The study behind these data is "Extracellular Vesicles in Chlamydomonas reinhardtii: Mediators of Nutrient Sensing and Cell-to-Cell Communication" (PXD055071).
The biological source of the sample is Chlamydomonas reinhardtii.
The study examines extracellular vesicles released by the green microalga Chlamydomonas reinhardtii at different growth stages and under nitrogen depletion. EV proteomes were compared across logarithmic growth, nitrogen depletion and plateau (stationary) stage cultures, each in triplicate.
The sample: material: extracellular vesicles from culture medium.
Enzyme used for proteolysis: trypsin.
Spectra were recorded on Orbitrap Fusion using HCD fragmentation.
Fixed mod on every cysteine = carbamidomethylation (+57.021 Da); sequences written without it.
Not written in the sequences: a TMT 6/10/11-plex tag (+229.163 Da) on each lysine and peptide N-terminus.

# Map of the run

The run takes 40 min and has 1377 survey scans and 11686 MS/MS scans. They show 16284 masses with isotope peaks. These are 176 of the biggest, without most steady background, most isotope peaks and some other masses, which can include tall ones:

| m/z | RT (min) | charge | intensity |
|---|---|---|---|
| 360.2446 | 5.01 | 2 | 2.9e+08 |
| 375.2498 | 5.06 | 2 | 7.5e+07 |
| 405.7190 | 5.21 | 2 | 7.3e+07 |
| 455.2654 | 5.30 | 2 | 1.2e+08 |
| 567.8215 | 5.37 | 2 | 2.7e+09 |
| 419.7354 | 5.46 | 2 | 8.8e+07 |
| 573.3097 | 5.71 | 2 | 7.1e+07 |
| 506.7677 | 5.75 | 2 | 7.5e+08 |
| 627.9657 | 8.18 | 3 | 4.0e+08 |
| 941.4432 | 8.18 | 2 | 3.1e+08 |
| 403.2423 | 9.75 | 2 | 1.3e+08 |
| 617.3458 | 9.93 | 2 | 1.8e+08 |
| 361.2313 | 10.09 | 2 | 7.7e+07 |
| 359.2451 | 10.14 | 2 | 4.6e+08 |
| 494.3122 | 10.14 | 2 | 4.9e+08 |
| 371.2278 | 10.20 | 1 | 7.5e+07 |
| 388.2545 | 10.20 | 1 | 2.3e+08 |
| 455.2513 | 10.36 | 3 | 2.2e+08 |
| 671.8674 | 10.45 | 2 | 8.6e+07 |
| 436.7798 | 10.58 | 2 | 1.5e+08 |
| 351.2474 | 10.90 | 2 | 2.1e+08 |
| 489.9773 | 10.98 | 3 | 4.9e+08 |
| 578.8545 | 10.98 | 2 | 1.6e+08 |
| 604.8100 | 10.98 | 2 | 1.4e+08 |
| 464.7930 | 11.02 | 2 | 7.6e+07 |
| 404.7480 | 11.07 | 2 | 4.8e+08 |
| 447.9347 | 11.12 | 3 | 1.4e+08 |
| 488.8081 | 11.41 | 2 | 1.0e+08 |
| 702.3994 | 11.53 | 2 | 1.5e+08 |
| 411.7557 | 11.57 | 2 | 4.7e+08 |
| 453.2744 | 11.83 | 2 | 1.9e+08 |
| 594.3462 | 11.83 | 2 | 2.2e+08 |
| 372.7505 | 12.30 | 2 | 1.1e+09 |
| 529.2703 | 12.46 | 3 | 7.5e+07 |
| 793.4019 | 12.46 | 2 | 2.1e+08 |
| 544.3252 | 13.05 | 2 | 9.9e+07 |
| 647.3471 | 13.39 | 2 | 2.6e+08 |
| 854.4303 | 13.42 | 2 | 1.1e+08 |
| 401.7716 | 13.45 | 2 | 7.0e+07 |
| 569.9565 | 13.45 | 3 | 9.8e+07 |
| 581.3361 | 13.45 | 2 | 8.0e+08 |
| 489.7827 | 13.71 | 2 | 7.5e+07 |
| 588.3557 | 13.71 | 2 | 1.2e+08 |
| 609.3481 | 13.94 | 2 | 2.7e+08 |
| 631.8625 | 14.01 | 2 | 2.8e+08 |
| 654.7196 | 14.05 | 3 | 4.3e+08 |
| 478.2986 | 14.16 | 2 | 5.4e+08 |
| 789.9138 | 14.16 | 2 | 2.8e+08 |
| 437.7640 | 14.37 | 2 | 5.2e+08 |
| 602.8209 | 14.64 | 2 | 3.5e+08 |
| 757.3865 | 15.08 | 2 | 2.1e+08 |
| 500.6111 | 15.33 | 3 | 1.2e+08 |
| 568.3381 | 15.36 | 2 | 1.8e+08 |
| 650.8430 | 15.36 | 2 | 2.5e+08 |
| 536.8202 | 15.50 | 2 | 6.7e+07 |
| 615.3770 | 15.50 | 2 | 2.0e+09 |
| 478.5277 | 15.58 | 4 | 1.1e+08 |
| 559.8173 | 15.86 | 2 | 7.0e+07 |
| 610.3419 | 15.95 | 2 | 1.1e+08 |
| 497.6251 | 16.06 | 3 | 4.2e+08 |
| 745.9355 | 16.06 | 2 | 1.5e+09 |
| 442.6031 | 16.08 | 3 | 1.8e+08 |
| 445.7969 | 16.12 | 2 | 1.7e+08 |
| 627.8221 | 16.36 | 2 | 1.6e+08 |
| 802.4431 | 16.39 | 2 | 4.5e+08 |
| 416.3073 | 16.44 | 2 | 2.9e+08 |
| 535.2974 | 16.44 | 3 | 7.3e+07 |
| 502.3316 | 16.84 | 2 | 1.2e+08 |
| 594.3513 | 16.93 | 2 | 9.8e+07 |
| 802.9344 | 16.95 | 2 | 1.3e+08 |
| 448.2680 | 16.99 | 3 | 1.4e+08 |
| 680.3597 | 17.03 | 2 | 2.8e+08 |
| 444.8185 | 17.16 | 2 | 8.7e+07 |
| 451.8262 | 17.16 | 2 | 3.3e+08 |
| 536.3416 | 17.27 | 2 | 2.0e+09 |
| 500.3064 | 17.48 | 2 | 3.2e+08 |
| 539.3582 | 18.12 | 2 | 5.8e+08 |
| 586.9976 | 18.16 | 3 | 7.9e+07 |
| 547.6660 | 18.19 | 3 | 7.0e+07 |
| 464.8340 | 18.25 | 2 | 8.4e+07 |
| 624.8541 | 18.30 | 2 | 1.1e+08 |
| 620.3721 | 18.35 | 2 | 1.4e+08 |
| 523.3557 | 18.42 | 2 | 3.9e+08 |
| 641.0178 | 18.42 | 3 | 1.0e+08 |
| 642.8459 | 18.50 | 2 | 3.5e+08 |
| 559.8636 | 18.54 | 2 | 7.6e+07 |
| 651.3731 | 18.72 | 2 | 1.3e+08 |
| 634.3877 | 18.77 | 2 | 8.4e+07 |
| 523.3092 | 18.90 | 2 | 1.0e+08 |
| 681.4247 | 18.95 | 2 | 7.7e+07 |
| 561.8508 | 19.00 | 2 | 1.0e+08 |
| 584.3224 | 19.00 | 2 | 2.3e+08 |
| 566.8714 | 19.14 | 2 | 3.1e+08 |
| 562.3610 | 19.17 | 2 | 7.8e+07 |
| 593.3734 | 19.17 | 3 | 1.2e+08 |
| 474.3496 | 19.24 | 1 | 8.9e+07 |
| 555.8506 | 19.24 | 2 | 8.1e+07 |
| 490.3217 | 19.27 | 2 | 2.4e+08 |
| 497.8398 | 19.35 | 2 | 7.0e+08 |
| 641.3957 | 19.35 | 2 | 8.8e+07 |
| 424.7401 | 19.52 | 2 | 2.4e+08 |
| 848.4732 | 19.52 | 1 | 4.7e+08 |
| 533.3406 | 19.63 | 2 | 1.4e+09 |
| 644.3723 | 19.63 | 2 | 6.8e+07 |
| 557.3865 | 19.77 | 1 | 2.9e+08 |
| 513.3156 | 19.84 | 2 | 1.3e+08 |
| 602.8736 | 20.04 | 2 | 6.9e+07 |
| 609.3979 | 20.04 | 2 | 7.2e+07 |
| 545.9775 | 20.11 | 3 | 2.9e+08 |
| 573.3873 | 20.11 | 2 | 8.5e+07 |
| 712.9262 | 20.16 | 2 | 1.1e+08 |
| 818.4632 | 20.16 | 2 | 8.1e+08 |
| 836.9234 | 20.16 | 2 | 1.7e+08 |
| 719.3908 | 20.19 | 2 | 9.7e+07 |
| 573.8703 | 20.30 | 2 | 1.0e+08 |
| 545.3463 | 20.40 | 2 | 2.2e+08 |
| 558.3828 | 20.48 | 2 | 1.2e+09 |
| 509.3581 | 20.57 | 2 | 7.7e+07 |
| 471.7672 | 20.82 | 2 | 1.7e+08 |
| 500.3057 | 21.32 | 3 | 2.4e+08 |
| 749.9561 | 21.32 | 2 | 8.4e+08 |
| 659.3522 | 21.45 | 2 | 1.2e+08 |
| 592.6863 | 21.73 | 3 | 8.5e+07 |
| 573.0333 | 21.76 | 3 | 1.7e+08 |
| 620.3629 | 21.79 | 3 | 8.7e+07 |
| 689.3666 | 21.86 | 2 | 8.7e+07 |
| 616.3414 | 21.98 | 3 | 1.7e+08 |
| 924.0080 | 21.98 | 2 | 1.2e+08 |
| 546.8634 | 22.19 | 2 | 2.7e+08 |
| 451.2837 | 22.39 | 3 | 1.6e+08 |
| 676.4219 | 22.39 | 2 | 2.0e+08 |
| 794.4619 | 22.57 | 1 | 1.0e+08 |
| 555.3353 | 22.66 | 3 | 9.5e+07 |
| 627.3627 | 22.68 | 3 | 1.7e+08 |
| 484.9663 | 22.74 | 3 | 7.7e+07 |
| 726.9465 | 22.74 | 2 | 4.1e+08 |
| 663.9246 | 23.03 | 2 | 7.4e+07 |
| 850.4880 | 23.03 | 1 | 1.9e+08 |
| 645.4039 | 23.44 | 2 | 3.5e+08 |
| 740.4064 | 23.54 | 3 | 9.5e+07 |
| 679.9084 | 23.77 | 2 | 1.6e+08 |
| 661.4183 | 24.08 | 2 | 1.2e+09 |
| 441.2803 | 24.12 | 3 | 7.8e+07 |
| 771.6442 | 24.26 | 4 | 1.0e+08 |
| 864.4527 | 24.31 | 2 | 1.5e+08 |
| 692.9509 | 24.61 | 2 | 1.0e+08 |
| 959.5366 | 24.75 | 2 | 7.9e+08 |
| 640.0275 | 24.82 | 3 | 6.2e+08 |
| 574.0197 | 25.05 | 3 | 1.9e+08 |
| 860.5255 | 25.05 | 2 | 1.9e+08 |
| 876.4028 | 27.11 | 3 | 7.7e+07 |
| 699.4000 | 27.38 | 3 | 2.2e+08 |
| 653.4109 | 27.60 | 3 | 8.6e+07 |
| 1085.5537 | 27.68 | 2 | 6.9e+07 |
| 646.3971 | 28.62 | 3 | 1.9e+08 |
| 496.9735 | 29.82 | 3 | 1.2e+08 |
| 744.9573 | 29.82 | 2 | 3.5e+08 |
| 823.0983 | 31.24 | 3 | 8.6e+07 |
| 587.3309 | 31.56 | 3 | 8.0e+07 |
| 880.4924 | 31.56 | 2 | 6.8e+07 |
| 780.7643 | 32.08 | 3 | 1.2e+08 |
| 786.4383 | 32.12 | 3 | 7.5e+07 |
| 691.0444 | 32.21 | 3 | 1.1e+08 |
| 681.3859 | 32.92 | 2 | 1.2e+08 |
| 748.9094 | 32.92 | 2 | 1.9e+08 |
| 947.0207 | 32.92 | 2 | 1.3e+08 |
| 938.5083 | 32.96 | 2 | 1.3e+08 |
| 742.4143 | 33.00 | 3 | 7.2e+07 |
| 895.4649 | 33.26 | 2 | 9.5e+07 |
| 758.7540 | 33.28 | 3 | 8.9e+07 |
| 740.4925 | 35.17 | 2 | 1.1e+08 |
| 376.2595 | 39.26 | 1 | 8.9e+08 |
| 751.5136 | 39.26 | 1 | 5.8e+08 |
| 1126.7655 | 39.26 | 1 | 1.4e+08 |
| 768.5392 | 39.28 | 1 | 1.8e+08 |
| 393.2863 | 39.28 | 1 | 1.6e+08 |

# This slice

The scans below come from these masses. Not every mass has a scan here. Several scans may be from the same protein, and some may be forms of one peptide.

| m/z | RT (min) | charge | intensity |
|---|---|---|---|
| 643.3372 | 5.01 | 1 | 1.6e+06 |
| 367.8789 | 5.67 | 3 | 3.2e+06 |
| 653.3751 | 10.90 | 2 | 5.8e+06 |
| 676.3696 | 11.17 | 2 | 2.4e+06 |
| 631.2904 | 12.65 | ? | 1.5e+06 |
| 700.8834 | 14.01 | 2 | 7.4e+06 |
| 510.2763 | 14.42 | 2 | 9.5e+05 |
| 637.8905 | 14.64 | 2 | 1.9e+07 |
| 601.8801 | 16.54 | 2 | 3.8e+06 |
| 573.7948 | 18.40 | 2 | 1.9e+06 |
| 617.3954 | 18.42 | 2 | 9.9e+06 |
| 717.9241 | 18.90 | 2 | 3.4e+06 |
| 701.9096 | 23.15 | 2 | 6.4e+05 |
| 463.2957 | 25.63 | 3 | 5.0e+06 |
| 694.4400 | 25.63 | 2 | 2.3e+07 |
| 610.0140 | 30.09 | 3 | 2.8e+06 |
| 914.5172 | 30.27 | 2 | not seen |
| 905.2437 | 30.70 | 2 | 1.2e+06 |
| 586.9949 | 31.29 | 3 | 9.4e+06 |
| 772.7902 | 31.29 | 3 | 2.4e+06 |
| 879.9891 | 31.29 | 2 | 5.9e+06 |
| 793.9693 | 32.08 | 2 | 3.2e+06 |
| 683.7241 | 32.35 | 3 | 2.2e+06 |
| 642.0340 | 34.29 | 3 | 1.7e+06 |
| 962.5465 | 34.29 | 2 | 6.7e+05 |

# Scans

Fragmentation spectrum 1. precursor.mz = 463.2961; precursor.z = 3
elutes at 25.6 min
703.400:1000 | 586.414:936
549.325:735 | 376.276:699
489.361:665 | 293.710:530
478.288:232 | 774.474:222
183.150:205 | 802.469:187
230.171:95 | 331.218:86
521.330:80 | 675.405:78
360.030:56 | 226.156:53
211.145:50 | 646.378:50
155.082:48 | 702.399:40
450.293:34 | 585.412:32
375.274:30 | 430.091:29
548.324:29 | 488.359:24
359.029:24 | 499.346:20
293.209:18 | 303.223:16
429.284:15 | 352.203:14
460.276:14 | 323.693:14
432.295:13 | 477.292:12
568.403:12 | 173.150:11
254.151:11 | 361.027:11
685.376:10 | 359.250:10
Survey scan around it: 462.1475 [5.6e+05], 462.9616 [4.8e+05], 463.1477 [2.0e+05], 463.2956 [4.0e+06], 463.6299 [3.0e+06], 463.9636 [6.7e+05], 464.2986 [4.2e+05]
Peak labels: 155.082 int. PG | 183.150 int. PL-28 | 211.145 int. PL | 230.171 intact tag | 254.151 int. PGV | 293.710 y3(2+) | 303.223 a1 | 331.218 b1 | 359.250 y1-17 | 376.276 y1 | 450.293 a2 | 460.276 b2-18 | 478.288 b2 | 489.361 y2 | 521.330 a3 | 549.325 b3 | 568.403 y3-18 | 586.414 y3 | 646.378 b4 | 675.405 a5 | 703.400 b5 | 774.474 a6 | 802.469 b6
Peptide: TFAPGVPLK [confident]
Protein: Aconitate hydratase, mitochondrial (CHLRE_01g042750v5, A0A2K3E7I5)

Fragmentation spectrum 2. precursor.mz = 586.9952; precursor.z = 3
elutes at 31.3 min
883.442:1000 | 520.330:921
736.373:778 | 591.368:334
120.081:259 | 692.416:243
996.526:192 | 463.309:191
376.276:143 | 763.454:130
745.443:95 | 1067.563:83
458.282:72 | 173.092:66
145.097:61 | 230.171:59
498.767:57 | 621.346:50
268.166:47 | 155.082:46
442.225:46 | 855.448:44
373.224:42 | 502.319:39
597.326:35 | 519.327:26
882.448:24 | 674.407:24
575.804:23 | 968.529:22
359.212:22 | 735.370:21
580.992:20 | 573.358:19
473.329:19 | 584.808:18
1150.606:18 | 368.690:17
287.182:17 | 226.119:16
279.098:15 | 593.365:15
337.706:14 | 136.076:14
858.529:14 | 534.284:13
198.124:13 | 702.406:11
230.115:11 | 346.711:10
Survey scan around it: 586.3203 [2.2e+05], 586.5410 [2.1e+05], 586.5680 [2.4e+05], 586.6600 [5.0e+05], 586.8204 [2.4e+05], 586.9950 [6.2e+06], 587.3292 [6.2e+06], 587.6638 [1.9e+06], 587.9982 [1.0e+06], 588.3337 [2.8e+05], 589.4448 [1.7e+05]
Peak labels: 120.081 F immonium | 136.076 Y immonium | 145.097 int. AT-28 | 155.082 int. AT-18 | 173.092 int. AT | 230.115 int. TAG | 230.171 intact tag | 279.098 int. YD | 287.182 y4-18(2+) | 337.706 y5-18(2+) | 346.711 y5(2+) | 359.212 b1 | 373.224 y6-18(2+) | 376.276 y1 | 458.282 b2 | 463.309 y2 | 502.319 y3-18 | 520.330 y3 | 573.358 y4-18 | 580.992 precursor-18(3+) | 591.368 y4 | 621.346 b3 | 674.407 y5-18 | 692.416 y5 | 736.373 b4 | 745.443 y6-18 | 763.454 y6 | 855.448 a5 | 858.529 y7-18 | 883.442 b5 | 968.529 a6 | 996.526 b6 | 1067.563 b7 | 1150.606 b8-18
Peptide: EVYDFLATAGSK [confident]
Protein: Aconitate hydratase, mitochondrial (CHLRE_01g042750v5, A0A2K3E7I5)

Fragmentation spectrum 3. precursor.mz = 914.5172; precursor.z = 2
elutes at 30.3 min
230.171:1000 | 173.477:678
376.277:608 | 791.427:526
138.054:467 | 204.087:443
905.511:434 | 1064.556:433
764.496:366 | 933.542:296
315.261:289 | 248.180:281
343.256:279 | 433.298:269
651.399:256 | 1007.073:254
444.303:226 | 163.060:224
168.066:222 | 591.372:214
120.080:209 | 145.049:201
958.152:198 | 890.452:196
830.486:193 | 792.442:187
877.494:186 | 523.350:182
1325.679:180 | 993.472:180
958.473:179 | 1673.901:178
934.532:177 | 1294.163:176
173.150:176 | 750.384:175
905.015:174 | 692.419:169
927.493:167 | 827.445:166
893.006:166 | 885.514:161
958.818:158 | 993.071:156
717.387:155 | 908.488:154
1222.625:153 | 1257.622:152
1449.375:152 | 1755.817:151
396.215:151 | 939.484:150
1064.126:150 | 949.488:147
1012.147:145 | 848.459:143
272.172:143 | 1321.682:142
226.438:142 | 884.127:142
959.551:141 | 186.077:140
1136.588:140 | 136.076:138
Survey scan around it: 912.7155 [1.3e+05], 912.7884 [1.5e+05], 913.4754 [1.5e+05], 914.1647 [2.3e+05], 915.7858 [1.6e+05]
Peak labels: 120.080 F immonium | 230.171 intact tag | 315.261 a1 | 343.256 b1 | 376.277 y1 | 444.303 b2 | 523.350 y2 | 591.372 b3 | 651.399 y3 | 692.419 b4 | 764.496 y4 | 905.511 precursor-18(2+) | 1064.556 b7
Peptide: LTFTQEDIQFK [confident]
Protein: Biotin carboxylase (CHLRE_08g359350v5, A0A2K3DGE7)

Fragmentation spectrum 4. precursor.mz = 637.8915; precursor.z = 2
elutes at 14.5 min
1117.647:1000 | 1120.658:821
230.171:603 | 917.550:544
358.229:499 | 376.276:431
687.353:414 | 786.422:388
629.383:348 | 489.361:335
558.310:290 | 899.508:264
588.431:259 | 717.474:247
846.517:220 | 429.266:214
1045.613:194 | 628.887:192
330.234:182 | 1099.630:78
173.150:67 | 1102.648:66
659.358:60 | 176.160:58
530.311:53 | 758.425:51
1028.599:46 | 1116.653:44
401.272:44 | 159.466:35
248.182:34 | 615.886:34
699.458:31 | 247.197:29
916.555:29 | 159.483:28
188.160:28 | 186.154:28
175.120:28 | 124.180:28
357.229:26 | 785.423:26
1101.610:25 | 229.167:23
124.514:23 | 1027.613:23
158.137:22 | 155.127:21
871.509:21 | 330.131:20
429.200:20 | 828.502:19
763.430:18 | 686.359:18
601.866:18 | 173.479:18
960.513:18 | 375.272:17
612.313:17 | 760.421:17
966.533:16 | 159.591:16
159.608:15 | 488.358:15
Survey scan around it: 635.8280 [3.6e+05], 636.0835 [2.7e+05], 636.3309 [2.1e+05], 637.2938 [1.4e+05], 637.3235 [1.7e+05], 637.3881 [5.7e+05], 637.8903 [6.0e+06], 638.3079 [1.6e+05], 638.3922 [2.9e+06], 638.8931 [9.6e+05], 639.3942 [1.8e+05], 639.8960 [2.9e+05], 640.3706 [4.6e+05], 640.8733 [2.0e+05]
Peak labels: 230.171 intact tag | 330.131 int. AEE | 330.234 a1 | 358.229 b1 | 376.276 y1 | 401.272 a2 | 429.200 int. AEEV | 429.266 b2 | 489.361 y2 | 530.311 a3 | 558.310 b3 | 588.431 y3 | 628.887 precursor-18(2+) | 629.383 precursor-17(2+) | 659.358 a4 | 687.353 b4 | 699.458 y4-18 | 717.474 y4 | 758.425 a5 | 786.422 b5 | 828.502 y5-18 | 846.517 y5 | 871.509 a6 | 899.508 b6 | 917.550 y6
Peptide: QAEEVLK [confident]
Protein: Cyanobacterial aminoacyl-tRNA synthetase CAAD domain-containing protein (CHLRE_10g433950v5, A8IAW5)

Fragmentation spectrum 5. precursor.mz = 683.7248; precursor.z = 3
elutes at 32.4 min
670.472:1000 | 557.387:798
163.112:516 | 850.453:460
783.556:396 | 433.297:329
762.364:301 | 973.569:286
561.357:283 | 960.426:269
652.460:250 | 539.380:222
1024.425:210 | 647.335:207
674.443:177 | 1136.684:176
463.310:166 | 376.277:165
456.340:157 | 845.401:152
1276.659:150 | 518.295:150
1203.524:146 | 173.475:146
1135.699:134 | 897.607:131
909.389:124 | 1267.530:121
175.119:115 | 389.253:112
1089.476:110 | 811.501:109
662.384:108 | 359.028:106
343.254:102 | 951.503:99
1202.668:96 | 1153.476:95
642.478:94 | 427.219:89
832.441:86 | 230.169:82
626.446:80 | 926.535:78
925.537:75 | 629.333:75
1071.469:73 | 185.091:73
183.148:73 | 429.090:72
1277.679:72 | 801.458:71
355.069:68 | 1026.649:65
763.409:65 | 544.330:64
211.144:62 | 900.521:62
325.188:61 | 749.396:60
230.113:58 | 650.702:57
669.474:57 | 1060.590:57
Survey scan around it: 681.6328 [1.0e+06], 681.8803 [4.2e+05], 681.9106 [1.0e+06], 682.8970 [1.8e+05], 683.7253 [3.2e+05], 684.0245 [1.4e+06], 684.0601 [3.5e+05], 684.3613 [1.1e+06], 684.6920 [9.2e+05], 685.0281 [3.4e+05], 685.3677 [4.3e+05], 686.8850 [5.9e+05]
Peak labels: 230.169 intact tag | 343.254 b1 | 376.277 y1 | 433.297 y2 | 544.330 y3-17 | 561.357 y3 | 674.443 y4 | 749.396 b5 | 832.441 b6-18 | 850.453 b6 | 1060.590 b8 | 1276.659 b10
Peptide: LYGEGTPITDVLQGK [confident]
Protein: Ysc84 actin-binding domain-containing protein (CHLRE_06g264050v5, A8HX11)
Likely co-fragmented peptide: LLTILNEDM(+15.99)DEETLR (3+, m/z 684.02): 175.119 y1 | 389.253 y3 | 456.340 b2 | 518.295 y4 | 557.387 b3 | 647.335 y5 | 670.472 b4 | 762.364 y6 | 783.556 b5 | 1024.425 y8 | 1153.476 y9

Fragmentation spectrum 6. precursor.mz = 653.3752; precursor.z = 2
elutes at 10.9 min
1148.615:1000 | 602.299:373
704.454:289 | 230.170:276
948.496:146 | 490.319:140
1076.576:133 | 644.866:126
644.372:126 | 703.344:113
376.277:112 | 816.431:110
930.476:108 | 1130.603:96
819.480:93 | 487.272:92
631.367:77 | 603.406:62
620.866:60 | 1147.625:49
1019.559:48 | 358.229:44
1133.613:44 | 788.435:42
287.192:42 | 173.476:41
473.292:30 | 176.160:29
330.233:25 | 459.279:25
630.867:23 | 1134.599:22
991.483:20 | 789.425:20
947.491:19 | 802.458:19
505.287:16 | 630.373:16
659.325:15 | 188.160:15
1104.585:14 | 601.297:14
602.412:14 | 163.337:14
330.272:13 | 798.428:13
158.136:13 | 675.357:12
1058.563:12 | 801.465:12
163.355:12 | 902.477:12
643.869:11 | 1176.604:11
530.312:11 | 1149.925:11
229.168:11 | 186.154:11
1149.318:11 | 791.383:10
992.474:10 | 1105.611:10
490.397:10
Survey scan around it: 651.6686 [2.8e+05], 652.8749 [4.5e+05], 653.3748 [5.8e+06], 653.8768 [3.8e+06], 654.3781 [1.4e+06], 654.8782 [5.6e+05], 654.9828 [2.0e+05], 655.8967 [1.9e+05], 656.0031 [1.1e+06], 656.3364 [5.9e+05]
Peak labels: 230.170 intact tag | 287.192 b1 | 330.233 a2 | 358.229 b2 | 376.277 y1 | 459.279 a3 | 473.292 y2-17 | 487.272 b3 | 490.319 y2 | 602.299 b4 | 603.406 y3 | 644.372 precursor-18(2+) | 644.866 precursor-17(2+) | 675.357 a5 | 703.344 b5 | 704.454 y4 | 788.435 a6 | 798.428 b6-18 | 801.465 y5-18 | 802.458 y5-17 | 816.431 b6 | 819.480 y5 | 902.477 a7 | 930.476 b7 | 1019.559 y7
Peptide: GAEDTINK [confident]
Protein: Uncharacterized protein (CHLRE_14g614350v5, A8JAP8)

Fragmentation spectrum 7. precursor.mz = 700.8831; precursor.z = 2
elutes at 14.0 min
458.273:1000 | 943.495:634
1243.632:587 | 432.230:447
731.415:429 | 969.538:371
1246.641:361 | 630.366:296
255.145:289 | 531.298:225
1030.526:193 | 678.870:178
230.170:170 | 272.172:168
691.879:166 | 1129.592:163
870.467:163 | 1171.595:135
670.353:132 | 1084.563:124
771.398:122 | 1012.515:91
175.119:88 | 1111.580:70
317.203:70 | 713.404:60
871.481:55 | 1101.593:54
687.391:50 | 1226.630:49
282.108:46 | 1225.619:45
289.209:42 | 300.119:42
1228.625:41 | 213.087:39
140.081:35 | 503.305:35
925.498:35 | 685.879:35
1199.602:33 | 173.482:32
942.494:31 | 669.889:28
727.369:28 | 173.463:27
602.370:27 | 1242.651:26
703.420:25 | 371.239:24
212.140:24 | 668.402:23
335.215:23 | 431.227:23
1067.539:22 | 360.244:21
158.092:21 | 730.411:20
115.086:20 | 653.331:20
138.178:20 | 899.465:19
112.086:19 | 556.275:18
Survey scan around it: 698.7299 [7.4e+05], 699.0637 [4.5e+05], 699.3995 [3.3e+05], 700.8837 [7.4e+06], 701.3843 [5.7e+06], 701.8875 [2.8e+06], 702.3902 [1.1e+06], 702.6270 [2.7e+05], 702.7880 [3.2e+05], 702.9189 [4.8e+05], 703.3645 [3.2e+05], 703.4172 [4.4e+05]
Peak labels: 112.086 R-17 immonium | 158.092 y1-17 | 175.119 y1 | 213.087 int. PD | 230.170 intact tag | 255.145 y2-17 | 272.172 y2 | 282.108 int. PDS-18 | 289.209 a1 | 300.119 int. PDS | 317.203 b1 | 371.239 y3 | 432.230 b2 | 458.273 y4 | 503.305 a3 | 531.298 b3 | 556.275 y5-17 | 602.370 a4 | 630.366 b4 | 653.331 y6-17 | 670.353 y6 | 691.879 precursor-18(2+) | 703.420 a5 | 713.404 b5-18 | 731.415 b5 | 771.398 y7 | 870.467 y8 | 943.495 b7 | 969.538 y9 | 1012.515 b8-18 | 1030.526 b8 | 1067.539 y10-17 | 1084.563 y10 | 1101.593 a9 | 1111.580 b9-18 | 1129.592 b9
Peptide: SDVVTPDSVPR [confident]
Protein: Uncharacterized protein (CHLRE_14g614350v5, A8JAP8)

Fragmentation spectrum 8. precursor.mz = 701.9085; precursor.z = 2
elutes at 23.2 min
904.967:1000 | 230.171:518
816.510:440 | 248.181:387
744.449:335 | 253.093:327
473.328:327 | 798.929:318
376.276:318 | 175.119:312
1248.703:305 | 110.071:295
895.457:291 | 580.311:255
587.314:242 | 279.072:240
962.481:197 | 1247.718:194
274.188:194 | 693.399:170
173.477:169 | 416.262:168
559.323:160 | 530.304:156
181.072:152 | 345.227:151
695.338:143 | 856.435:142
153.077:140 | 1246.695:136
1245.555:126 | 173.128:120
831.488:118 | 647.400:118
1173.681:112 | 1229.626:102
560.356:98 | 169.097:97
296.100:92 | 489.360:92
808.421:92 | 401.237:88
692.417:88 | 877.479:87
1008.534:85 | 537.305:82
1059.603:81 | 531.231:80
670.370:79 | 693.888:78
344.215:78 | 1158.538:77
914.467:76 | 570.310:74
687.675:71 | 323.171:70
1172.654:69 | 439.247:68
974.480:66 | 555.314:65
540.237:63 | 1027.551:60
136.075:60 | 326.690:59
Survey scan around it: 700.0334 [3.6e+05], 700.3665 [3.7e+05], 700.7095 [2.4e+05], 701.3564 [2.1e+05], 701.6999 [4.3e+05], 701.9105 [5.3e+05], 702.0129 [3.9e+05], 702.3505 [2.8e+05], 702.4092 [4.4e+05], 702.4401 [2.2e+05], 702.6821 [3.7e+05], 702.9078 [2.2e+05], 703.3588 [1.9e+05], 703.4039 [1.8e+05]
Peak labels: 230.171 intact tag | 344.215 b1 | 376.276 y1 | 401.237 b2 | 489.360 y2 | 530.304 y7(2+) | 559.323 a3 | 587.314 b3 | 693.399 precursor-17(2+) | 816.510 y5 | 914.467 b6 | 1027.551 b7 | 1059.603 y7
Peptide: NGWPTELK [fairly confident]
Protein: Aconitate hydratase, mitochondrial (CHLRE_01g042750v5, A0A2K3E7I5)

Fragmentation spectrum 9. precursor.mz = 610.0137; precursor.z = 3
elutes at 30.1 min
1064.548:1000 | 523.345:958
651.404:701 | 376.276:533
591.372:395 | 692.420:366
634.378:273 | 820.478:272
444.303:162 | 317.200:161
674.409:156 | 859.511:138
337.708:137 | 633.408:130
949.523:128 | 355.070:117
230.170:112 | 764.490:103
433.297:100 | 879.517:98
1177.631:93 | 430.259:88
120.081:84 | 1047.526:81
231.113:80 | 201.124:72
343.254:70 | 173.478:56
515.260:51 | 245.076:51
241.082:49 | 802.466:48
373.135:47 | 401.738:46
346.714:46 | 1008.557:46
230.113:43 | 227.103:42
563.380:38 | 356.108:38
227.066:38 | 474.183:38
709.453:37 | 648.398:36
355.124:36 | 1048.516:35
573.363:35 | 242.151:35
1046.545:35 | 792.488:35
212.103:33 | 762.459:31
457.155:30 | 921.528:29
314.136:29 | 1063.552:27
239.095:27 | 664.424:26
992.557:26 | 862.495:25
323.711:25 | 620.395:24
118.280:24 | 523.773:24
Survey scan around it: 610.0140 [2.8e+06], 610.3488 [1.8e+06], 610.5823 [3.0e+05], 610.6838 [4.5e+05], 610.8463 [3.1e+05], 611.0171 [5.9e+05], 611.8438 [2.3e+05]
Same neutral mass as scan 3, in a different charge state and at about the same time. The peaks in common include scan 3's b2, b3, b4, b7, y1, y2, y3 and y4.
Peak labels: 120.081 F immonium | 212.103 int. TQ-18 | 227.066 int. ED-18 | 230.113 int. TQ | 230.170 intact tag | 242.151 int. IQ | 245.076 int. ED | 343.254 b1 | 355.124 int. QED-18 | 373.135 int. QED | 376.276 y1 | 444.303 b2 | 474.183 int. TQED | 523.345 y2 | 563.380 a3 | 573.363 b3-18 | 591.372 b3 | 634.378 y3-17 | 651.404 y3 | 664.424 a4 | 674.409 b4-18 | 692.420 b4 | 764.490 y4 | 792.488 a5 | 802.466 b5-18 | 820.478 b5 | 862.495 y5-17 | 879.517 y5 | 921.528 a6 | 949.523 b6 | 1008.557 y6 | 1046.545 b7-18 | 1047.526 b7-17 | 1064.548 b7 | 1177.631 b8
Peptide: LTFTQEDIQFK [confident]
Protein: Biotin carboxylase (CHLRE_08g359350v5, A0A2K3DGE7)

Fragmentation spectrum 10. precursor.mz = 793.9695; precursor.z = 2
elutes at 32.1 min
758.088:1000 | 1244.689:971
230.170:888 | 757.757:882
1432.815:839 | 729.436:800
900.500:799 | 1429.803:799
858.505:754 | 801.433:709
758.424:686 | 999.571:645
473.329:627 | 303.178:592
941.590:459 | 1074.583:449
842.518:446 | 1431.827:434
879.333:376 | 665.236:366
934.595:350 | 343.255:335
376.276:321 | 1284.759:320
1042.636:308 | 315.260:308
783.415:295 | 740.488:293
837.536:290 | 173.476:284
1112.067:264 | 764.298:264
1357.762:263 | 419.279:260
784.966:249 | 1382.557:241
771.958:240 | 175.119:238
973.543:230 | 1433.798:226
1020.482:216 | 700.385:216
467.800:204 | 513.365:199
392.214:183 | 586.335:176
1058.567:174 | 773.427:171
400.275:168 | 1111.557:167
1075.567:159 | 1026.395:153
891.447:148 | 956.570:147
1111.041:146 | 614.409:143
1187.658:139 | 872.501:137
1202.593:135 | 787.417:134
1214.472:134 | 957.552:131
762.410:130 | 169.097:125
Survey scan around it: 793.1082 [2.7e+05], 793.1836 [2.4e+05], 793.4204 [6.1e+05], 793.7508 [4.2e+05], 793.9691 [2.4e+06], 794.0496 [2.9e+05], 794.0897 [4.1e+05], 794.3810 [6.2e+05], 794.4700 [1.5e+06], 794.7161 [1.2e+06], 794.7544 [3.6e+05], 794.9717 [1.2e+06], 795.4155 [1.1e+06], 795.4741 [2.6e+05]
Peak labels: 175.119 y1 | 230.170 intact tag | 303.178 y2 | 315.260 a1 | 343.255 b1 | 400.275 b2 | 513.365 b3 | 614.409 b4 | 729.436 b5 | 784.966 precursor-18(2+) | 842.518 b6 | 858.505 y7 | 941.590 b7 | 973.543 y8 | 1042.636 b8 | 1074.583 y9 | 1187.658 y10 | 1244.689 y11 | 1284.759 b10
Peptide: IGITDLVTLEQR [confident]
Protein: Pyrrolo-quinoline quinone repeat domain-containing protein (CHLRE_16g690950v5, A0A2K3CSM3)

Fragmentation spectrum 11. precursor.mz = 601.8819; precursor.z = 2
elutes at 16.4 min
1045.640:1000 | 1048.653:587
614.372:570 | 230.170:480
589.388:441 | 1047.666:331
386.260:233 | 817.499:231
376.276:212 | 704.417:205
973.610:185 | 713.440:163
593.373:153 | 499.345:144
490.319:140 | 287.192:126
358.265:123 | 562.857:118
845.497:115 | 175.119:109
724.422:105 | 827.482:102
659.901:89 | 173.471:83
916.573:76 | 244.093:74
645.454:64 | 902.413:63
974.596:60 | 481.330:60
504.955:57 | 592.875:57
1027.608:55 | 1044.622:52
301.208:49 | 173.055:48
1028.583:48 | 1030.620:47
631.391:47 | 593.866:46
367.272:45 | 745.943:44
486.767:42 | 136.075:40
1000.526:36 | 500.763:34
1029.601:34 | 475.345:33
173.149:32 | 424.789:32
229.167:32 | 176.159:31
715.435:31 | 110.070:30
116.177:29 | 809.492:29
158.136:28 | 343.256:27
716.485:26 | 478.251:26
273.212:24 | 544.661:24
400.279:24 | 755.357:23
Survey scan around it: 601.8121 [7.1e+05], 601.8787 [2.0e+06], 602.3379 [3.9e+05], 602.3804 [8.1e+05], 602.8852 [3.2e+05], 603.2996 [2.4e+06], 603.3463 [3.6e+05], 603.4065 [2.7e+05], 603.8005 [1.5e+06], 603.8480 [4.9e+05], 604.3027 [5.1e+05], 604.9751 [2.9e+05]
Peak labels: 230.170 intact tag | 287.192 b1 | 358.265 a2 | 376.276 y1 | 386.260 b2 | 481.330 b3-18 | 490.319 y2 | 499.345 b3 | 589.388 y3 | 592.875 precursor-18(2+) | 614.372 b4 | 704.417 y4 | 713.440 b5 | 817.499 y5 | 827.482 b6 | 916.573 y6
Peptide: GVIDVNK [confident]
Protein: Uncharacterized protein (CHLRE_14g614350v5, A8JAP8)

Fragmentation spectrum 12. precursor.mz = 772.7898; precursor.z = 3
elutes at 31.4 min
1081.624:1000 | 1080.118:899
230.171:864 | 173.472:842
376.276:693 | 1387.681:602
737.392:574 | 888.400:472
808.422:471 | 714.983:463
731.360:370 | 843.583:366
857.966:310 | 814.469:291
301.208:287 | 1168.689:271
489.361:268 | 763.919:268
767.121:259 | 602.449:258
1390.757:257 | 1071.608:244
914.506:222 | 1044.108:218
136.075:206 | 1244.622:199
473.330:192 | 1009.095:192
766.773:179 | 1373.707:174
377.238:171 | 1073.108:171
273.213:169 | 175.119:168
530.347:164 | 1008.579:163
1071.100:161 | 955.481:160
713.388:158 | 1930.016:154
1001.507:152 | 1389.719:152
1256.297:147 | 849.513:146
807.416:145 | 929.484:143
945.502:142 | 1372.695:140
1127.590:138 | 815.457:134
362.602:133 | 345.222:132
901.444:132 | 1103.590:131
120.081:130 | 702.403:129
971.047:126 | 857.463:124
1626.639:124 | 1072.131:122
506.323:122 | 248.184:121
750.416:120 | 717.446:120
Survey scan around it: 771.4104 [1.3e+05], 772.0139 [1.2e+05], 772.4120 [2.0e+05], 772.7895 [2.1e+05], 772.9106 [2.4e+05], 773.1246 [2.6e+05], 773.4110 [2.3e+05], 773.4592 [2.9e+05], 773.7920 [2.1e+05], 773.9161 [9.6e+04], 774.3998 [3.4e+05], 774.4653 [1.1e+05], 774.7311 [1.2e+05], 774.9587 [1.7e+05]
Peak labels: 230.171 intact tag | 273.213 a1 | 301.208 b1 | 376.276 y1 | 489.361 y2 | 602.449 y3 | 714.983 y9(2+) | 737.392 b9(2+) | 767.121 precursor-17(3+) | 808.422 b11(2+) | 843.583 y6 | 849.513 y12-18(2+) | 857.966 b12(2+) | 888.400 b6 | 914.506 b13(2+) | 971.047 b14(2+) | 1008.579 y14(2+)
Peptide: AWNGDDIKDAAVLIK [confident]
Protein: Aconitate hydratase, mitochondrial (CHLRE_01g042750v5, A0A2K3E7I5)

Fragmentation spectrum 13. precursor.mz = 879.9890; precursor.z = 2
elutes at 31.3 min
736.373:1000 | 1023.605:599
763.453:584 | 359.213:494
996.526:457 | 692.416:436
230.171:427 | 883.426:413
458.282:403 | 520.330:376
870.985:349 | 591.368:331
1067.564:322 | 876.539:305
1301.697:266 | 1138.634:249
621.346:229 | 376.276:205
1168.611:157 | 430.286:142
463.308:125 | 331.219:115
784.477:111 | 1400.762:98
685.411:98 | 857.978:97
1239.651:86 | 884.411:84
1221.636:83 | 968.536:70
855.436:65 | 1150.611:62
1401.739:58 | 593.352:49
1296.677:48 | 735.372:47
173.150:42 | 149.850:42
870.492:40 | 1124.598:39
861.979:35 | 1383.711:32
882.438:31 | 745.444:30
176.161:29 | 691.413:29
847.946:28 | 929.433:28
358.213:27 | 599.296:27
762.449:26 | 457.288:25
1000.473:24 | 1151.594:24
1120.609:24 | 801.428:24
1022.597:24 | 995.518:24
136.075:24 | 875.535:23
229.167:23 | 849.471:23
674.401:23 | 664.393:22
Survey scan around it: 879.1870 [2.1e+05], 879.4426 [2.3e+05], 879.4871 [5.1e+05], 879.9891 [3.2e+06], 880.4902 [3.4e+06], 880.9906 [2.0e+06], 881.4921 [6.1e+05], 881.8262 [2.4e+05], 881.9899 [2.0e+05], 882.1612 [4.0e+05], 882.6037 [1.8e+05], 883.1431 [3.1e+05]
The same neutral mass as scan 2, at another charge and at about the same time. Shared peaks include that scan's b6, b7, y1, y2, y3, y4, y5 and y6.
Peak labels: 136.075 Y immonium | 230.171 intact tag | 331.219 a1 | 359.213 b1 | 376.276 y1 | 430.286 a2 | 458.282 b2 | 463.308 y2 | 520.330 y3 | 591.368 y4 | 593.352 a3 | 621.346 b3 | 674.401 y5-18 | 692.416 y5 | 736.373 b4 | 745.444 y6-18 | 763.453 y6 | 870.985 precursor-18(2+) | 876.539 y7 | 968.536 a6 | 996.526 b6 | 1023.605 y8 | 1067.564 b7 | 1138.634 y9 | 1150.611 b8-18 | 1168.611 b8 | 1221.636 b9-18 | 1239.651 b9 | 1296.677 b10 | 1301.697 y10 | 1383.711 b11 | 1400.762 y11
Peptide: EVYDFLATAGSK [confident]
Protein: Aconitate hydratase, mitochondrial (CHLRE_01g042750v5, A0A2K3E7I5)

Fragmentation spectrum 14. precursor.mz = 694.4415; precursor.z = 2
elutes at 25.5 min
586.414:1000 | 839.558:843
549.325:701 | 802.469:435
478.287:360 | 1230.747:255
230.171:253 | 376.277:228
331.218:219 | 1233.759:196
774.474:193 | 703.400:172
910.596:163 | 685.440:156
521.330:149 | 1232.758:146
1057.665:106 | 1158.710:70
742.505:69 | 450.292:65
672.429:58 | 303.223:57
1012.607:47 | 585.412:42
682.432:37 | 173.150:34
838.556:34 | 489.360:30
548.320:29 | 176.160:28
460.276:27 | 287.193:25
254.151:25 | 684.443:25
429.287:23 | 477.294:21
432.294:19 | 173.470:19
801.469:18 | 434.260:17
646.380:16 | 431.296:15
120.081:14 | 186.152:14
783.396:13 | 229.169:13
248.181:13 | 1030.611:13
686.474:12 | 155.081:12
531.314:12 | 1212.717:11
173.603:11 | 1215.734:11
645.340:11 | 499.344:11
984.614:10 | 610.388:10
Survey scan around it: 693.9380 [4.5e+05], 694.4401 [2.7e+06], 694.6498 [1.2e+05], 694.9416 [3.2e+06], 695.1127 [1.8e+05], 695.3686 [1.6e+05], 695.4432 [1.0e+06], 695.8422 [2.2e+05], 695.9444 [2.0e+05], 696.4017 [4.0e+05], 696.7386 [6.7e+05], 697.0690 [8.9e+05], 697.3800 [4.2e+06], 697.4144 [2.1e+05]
Same neutral mass as scan 1, at another charge and at about the same time. Recurring here: that scan's b2, b3, b4, b5, b6, y1, y2 and y3.
Peak labels: 120.081 F immonium | 155.081 int. PG | 230.171 intact tag | 254.151 int. PGV | 303.223 a1 | 331.218 b1 | 376.277 y1 | 450.292 a2 | 460.276 b2-18 | 478.287 b2 | 489.360 y2 | 521.330 a3 | 531.314 b3-18 | 549.325 b3 | 586.414 y3 | 646.380 b4 | 685.440 precursor-18(2+) | 703.400 b5 | 742.505 y5 | 774.474 a6 | 802.469 b6 | 839.558 y6 | 910.596 y7 | 984.614 a8 | 1012.607 b8 | 1057.665 y8
Peptide: TFAPGVPLK [confident]
Protein: Aconitate hydratase, mitochondrial (CHLRE_01g042750v5, A0A2K3E7I5)

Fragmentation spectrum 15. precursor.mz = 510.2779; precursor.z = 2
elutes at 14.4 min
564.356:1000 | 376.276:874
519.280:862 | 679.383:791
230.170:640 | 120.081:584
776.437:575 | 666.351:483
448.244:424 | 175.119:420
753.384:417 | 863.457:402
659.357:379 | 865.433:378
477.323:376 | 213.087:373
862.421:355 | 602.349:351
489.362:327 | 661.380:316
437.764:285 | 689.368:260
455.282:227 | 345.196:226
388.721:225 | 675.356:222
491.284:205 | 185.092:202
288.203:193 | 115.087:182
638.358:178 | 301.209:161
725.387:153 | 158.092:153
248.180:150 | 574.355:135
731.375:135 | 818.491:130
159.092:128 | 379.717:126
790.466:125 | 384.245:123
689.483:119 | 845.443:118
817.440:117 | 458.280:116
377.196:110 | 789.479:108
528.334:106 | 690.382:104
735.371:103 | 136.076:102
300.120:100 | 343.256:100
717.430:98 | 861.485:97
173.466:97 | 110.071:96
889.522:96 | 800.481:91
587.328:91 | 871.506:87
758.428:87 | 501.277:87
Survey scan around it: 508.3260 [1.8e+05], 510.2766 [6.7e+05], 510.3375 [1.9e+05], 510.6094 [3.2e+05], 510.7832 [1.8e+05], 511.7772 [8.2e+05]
Peak labels: 158.092 y1-17 | 159.092 W immonium | 175.119 y1 | 230.170 intact tag | 345.196 b1 | 458.280 b2 | 501.277 precursor-18(2+) | 659.357 b5 | 675.356 y6 | 817.440 a6 | 845.443 b6
Peptide: DLSGGWR [leaning]
Protein: ABC transporter domain-containing protein (CHLRE_11g467781v5, A0A2K3D802), if the peptide is right

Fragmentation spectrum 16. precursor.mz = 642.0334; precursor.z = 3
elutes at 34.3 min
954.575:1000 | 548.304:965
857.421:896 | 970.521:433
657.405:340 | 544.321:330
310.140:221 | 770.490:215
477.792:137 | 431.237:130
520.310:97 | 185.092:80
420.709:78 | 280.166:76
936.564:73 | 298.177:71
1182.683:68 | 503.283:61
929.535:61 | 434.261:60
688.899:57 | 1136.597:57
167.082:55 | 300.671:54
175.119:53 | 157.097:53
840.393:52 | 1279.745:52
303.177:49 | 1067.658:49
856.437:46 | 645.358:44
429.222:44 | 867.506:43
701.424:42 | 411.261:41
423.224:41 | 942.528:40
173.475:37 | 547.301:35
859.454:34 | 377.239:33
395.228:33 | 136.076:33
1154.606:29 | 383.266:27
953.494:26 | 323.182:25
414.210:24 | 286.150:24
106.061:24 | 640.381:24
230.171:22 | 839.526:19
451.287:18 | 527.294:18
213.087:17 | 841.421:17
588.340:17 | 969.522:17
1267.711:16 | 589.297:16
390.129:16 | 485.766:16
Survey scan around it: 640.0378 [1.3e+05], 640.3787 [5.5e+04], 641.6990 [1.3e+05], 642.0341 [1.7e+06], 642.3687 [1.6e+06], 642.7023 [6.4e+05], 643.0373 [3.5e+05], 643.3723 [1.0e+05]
Peak labels: 157.097 int. PS-28 | 167.082 int. PS-18 | 175.119 y1 | 185.092 int. PS | 213.087 int. PD | 230.171 intact tag | 280.166 int. LPS-18 | 286.150 y2-17 | 298.177 int. LPS | 303.177 y2 | 310.140 int. PPD | 377.239 b1 | 411.261 int. LPSL | 414.210 y3-17 | 423.224 int. PPDL | 431.237 y3 | 434.261 b2 | 477.792 y8(2+) | 520.310 a3 | 527.294 y4-17 | 544.321 y4 | 548.304 b3 | 645.358 b4 | 657.405 y5 | 688.899 y12(2+) | 770.490 y6 | 936.564 y8-18 | 942.528 a7 | 953.494 b7-17 | 954.575 y8 | 970.521 b7 | 1067.658 y9 | 1136.597 b9-18 | 1154.606 b9 | 1182.683 y10 | 1279.745 y11
Peptide: FGNPPDLPSLLLQQR [confident]
Protein: ATP-dependent Clp protease proteolytic subunit (CHLRE_14g619100v5, A0A2K3CXW8)

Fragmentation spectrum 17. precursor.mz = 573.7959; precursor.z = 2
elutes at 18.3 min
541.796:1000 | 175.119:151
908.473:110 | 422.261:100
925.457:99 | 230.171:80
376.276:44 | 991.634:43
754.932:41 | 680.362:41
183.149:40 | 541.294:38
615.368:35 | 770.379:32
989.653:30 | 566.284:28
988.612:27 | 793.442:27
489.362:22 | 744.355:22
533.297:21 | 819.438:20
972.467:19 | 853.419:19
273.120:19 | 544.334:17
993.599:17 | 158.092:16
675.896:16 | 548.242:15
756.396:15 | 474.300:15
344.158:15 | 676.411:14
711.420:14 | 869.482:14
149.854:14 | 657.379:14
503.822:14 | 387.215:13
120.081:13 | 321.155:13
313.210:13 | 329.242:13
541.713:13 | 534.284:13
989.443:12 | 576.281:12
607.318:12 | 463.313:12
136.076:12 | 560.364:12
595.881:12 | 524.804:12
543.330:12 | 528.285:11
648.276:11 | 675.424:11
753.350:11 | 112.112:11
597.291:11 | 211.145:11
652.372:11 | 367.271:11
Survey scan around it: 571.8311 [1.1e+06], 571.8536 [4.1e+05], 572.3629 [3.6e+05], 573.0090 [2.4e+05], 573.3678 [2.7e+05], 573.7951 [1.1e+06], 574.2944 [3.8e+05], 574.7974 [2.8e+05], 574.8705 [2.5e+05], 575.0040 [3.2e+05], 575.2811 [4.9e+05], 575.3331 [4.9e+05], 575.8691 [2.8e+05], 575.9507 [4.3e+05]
Peak labels: 120.081 F immonium | 136.076 Y immonium | 158.092 y1-17 | 175.119 y1 | 230.171 intact tag | 273.120 y2-17 | 541.796 precursor-64(2+) | 597.291 b3 | 607.318 y5 | 680.362 b4-64 | 744.355 b4 | 753.350 y6-17 | 770.379 y6 | 793.442 b5-64 | 908.473 b6-64 | 972.467 b6
Peptide: M(+15.99)YGFLDR [fairly confident]
Protein: Large ribosomal subunit protein uL5c (rpl5, Q8HTL1)

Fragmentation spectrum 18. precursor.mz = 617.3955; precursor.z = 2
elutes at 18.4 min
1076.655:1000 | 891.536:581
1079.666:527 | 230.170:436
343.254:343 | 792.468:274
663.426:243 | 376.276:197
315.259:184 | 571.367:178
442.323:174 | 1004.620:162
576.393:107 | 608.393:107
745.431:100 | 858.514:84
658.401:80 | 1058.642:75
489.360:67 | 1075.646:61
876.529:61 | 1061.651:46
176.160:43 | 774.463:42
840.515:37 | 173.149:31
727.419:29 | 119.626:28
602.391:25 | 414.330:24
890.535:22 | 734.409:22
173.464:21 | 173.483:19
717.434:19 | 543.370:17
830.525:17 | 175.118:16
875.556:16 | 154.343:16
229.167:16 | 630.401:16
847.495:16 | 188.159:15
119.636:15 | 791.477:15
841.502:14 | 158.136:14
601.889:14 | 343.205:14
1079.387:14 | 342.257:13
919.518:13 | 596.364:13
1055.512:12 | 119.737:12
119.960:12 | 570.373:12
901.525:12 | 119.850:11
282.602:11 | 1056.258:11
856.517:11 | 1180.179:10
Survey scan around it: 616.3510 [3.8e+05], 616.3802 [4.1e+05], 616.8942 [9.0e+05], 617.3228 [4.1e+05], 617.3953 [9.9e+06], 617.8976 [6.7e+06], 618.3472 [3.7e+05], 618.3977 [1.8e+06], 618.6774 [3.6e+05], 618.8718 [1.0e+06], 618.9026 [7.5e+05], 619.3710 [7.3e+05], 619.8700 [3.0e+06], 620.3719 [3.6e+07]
Peak labels: 230.170 intact tag | 315.259 a1 | 343.254 b1 | 376.276 y1 | 414.330 a2 | 442.323 b2 | 489.360 y2 | 543.370 a3 | 571.367 b3 | 576.393 y3 | 608.393 precursor-18(2+) | 630.401 a4 | 658.401 b4 | 663.426 y4 | 717.434 a5 | 727.419 b5-18 | 745.431 b5 | 774.463 y5-18 | 792.468 y5 | 830.525 a6 | 858.514 b6 | 891.536 y6
Peptide: IVESSLK [confident]
Protein: Large ribosomal subunit protein uL5c (rpl5, Q8HTL1)

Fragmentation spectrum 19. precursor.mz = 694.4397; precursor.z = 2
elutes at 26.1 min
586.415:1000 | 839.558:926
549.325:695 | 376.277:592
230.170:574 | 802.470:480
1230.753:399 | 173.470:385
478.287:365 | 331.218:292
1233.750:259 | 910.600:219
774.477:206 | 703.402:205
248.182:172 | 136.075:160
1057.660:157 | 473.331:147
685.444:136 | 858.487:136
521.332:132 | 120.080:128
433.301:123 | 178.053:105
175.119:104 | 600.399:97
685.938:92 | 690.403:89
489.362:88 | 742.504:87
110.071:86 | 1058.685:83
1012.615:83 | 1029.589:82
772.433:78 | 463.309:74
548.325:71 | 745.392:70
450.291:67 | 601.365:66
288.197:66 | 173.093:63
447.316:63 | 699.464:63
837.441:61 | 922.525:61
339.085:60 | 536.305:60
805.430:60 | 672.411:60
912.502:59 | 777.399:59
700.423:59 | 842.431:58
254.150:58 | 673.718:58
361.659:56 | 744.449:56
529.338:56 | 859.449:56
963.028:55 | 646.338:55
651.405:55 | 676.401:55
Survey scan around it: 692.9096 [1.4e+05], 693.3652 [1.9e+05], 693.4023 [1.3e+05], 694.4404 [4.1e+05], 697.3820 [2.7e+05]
Same neutral mass as scan 1, in a different charge state. Recurring here: that scan's b1, b2, b3, b5, b6, y1, y2 and y3.
Peak labels: 120.080 F immonium | 230.170 intact tag | 254.150 int. PGV | 331.218 b1 | 376.277 y1 | 450.291 a2 | 478.287 b2 | 489.362 y2 | 521.332 a3 | 529.338 y8(2+) | 549.325 b3 | 586.415 y3 | 685.444 precursor-18(2+) | 703.402 b5 | 742.504 y5 | 774.477 a6 | 802.470 b6 | 839.558 y6 | 910.600 y7 | 1012.615 b8 | 1057.660 y8
Peptide: TFAPGVPLK [confident]
Protein: Aconitate hydratase, mitochondrial (CHLRE_01g042750v5, A0A2K3E7I5)

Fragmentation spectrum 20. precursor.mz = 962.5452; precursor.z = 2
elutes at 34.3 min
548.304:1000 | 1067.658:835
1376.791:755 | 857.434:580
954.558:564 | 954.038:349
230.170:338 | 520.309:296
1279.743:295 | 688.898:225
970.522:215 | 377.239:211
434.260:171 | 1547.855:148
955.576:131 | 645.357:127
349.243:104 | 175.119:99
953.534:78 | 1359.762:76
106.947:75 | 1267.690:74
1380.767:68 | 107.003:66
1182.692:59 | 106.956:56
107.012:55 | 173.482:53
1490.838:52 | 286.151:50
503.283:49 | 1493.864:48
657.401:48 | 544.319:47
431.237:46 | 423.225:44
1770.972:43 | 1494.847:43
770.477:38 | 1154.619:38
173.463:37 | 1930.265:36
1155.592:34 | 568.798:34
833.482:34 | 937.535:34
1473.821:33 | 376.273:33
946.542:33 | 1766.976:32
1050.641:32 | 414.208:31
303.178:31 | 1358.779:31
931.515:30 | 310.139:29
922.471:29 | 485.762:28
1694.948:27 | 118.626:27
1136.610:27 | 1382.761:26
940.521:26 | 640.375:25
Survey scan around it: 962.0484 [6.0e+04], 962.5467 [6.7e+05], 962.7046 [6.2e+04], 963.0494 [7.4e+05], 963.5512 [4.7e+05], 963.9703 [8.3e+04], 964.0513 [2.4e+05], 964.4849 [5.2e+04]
The same neutral mass as scan 16, at another charge and at about the same time. The peaks in common include that scan's y2, y3, y4, y5, y9, y10, y11 and y12(2+).
Peak labels: 175.119 y1 | 230.170 intact tag | 286.151 y2-17 | 303.178 y2 | 310.139 int. PPD | 349.243 a1 | 377.239 b1 | 414.208 y3-17 | 423.225 int. PPDL | 431.237 y3 | 434.260 b2 | 520.309 a3 | 544.319 y4 | 548.304 b3 | 640.375 y11(2+) | 645.357 b4 | 657.401 y5 | 688.898 y12(2+) | 857.434 b6 | 953.534 precursor-18(2+) | 954.038 precursor-17(2+) | 970.522 b7 | 1050.641 y9-17 | 1067.658 y9 | 1154.619 b9 | 1182.692 y10 | 1267.690 b10 | 1279.743 y11 | 1358.779 y12-18 | 1359.762 y12-17 | 1376.791 y12 | 1380.767 b11 | 1473.821 y13-17 | 1490.838 y13 | 1493.864 b12 | 1547.855 y14
Peptide: FGNPPDLPSLLLQQR [confident]
Protein: ATP-dependent Clp protease proteolytic subunit (CHLRE_14g619100v5, A0A2K3CXW8)

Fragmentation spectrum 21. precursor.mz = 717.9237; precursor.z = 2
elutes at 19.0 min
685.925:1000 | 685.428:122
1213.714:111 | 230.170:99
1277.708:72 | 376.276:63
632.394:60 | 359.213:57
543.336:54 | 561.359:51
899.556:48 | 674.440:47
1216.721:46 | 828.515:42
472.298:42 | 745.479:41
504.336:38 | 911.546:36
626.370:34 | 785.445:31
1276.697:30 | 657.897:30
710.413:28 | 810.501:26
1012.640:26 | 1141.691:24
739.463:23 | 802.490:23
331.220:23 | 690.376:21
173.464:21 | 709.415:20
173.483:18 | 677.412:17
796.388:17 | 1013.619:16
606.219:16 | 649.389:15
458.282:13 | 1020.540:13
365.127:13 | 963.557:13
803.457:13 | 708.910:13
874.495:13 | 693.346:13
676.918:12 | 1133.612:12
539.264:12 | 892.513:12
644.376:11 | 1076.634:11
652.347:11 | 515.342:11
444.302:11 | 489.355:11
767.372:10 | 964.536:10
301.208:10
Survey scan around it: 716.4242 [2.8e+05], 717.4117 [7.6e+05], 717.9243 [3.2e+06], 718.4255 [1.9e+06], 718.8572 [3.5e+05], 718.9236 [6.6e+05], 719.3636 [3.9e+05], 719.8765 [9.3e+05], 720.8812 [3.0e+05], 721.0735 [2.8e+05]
Peak labels: 230.170 intact tag | 331.220 a1 | 359.213 b1 | 376.276 y1 | 444.302 a2 | 472.298 b2 | 504.336 y2 | 515.342 a3 | 543.336 b3 | 561.359 y3 | 626.370 b4-64 | 632.394 y4 | 685.925 precursor-64(2+) | 690.376 b4 | 709.415 precursor-17(2+) | 739.463 b5-64 | 745.479 y5 | 785.445 b5-18 | 803.457 b5 | 810.501 b6-64 | 828.515 y6-64 | 874.495 b6 | 892.513 y6 | 899.556 y7-64 | 963.557 y7 | 1012.640 y8-64 | 1076.634 y8
Peptide: ELAM(+15.99)IAGQK [confident]
Protein: Large ribosomal subunit protein uL5c (rpl5, Q8HTL1)

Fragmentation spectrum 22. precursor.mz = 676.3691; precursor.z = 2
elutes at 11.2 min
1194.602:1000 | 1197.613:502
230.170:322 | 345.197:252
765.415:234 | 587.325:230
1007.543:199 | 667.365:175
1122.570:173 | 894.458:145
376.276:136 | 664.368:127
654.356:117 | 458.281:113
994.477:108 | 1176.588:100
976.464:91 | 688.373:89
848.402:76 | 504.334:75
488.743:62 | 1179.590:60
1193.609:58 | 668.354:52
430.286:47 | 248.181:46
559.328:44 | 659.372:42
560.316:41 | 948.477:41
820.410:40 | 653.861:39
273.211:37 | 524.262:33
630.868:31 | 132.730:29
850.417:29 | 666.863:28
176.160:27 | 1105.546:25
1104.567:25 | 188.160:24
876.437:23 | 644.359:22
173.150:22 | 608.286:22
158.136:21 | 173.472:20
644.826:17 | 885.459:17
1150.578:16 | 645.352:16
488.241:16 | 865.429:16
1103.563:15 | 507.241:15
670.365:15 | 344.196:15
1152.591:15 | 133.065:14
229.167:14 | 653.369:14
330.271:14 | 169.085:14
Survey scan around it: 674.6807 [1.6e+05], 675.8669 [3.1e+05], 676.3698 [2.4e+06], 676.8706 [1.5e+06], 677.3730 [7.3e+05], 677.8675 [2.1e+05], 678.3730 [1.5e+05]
Peak labels: 230.170 intact tag | 345.197 b1 | 376.276 y1 | 430.286 a2 | 458.281 b2 | 504.334 y2 | 559.328 a3 | 587.325 b3 | 664.368 y3 | 667.365 precursor-18(2+) | 670.365 b4-18 | 688.373 b4 | 765.415 y4 | 820.410 a5 | 848.402 b5 | 876.437 y5-18 | 894.458 y5 | 976.464 b6 | 1007.543 y6
Peptide: DLETCQK [confident]
Protein: ATP-dependent Clp protease proteolytic subunit (CHLRE_14g619100v5, A0A2K3CXW8)

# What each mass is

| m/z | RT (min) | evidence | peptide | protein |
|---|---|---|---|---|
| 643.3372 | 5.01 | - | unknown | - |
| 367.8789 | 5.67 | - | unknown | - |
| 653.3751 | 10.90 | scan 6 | GAEDTINK | Uncharacterized protein (A8JAP8) |
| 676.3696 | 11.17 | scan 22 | DLETCQK | ATP-dependent Clp protease proteolytic subunit (A0A2K3CXW8) |
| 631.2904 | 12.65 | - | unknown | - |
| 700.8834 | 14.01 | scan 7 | SDVVTPDSVPR | Uncharacterized protein (A8JAP8) |
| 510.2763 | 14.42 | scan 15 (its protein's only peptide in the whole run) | DLSGGWR (uncertain) | ABC transporter domain-containing protein (A0A2K3D802), if the peptide is right (rests on one peptide) |
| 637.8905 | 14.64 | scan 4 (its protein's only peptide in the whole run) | QAEEVLK | Cyanobacterial aminoacyl-tRNA synthetase CAAD domain-containing protein (A8IAW5) (rests on one peptide) |
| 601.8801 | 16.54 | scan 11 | GVIDVNK | Uncharacterized protein (A8JAP8) |
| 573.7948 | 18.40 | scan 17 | M(+15.99)YGFLDR | rpl5 |
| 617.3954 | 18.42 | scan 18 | IVESSLK | rpl5 |
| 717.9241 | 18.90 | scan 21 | ELAM(+15.99)IAGQK | rpl5 |
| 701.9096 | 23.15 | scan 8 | NGWPTELK | Aconitate hydratase, mitochondrial (A0A2K3E7I5) |
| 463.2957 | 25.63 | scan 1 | TFAPGVPLK | Aconitate hydratase, mitochondrial (A0A2K3E7I5) |
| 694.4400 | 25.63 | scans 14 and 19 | TFAPGVPLK | Aconitate hydratase, mitochondrial (A0A2K3E7I5) |
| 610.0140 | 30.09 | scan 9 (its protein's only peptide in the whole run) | LTFTQEDIQFK | Biotin carboxylase (A0A2K3DGE7) (rests on one peptide) |
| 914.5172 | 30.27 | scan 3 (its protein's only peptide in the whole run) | LTFTQEDIQFK | Biotin carboxylase (A0A2K3DGE7) (rests on one peptide) |
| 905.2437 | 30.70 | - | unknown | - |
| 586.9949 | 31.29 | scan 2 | EVYDFLATAGSK | Aconitate hydratase, mitochondrial (A0A2K3E7I5) |
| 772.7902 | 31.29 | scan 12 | AWNGDDIKDAAVLIK | Aconitate hydratase, mitochondrial (A0A2K3E7I5) |
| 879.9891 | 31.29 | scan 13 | EVYDFLATAGSK | Aconitate hydratase, mitochondrial (A0A2K3E7I5) |
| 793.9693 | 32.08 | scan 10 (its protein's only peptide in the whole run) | IGITDLVTLEQR | Pyrrolo-quinoline quinone repeat domain-containing protein (A0A2K3CSM3) (rests on one peptide) |
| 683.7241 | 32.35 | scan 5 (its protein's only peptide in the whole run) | LYGEGTPITDVLQGK | Ysc84 actin-binding domain-containing protein (A8HX11) (rests on one peptide) |
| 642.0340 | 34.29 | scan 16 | FGNPPDLPSLLLQQR | ATP-dependent Clp protease proteolytic subunit (A0A2K3CXW8) |
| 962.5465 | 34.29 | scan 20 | FGNPPDLPSLLLQQR | ATP-dependent Clp protease proteolytic subunit (A0A2K3CXW8) |

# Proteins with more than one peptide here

- Scans 1, 2, 8, 12, 13, 14 and 19: 4 peptides of Aconitate hydratase, mitochondrial (CHLRE_01g042750v5, A0A2K3E7I5). These scans cover residues 190-201, 412-419, 617-631 and 775-783 of its 828 residues.
- Scans 6, 7 and 11: 3 peptides of Uncharacterized protein (CHLRE_14g614350v5, A8JAP8). These scans cover residues 59-76 and 82-89 of its 141 residues.
- Scans 16, 20 and 22: 2 peptides of ATP-dependent Clp protease proteolytic subunit (CHLRE_14g619100v5, A0A2K3CXW8). These scans cover residues 187-201 and 346-352 of its 411 residues.
- Scans 17, 18 and 21: 3 peptides of Large ribosomal subunit protein uL5c (rpl5, Q8HTL1). These scans cover residues 50-65 and 97-103 of its 179 residues.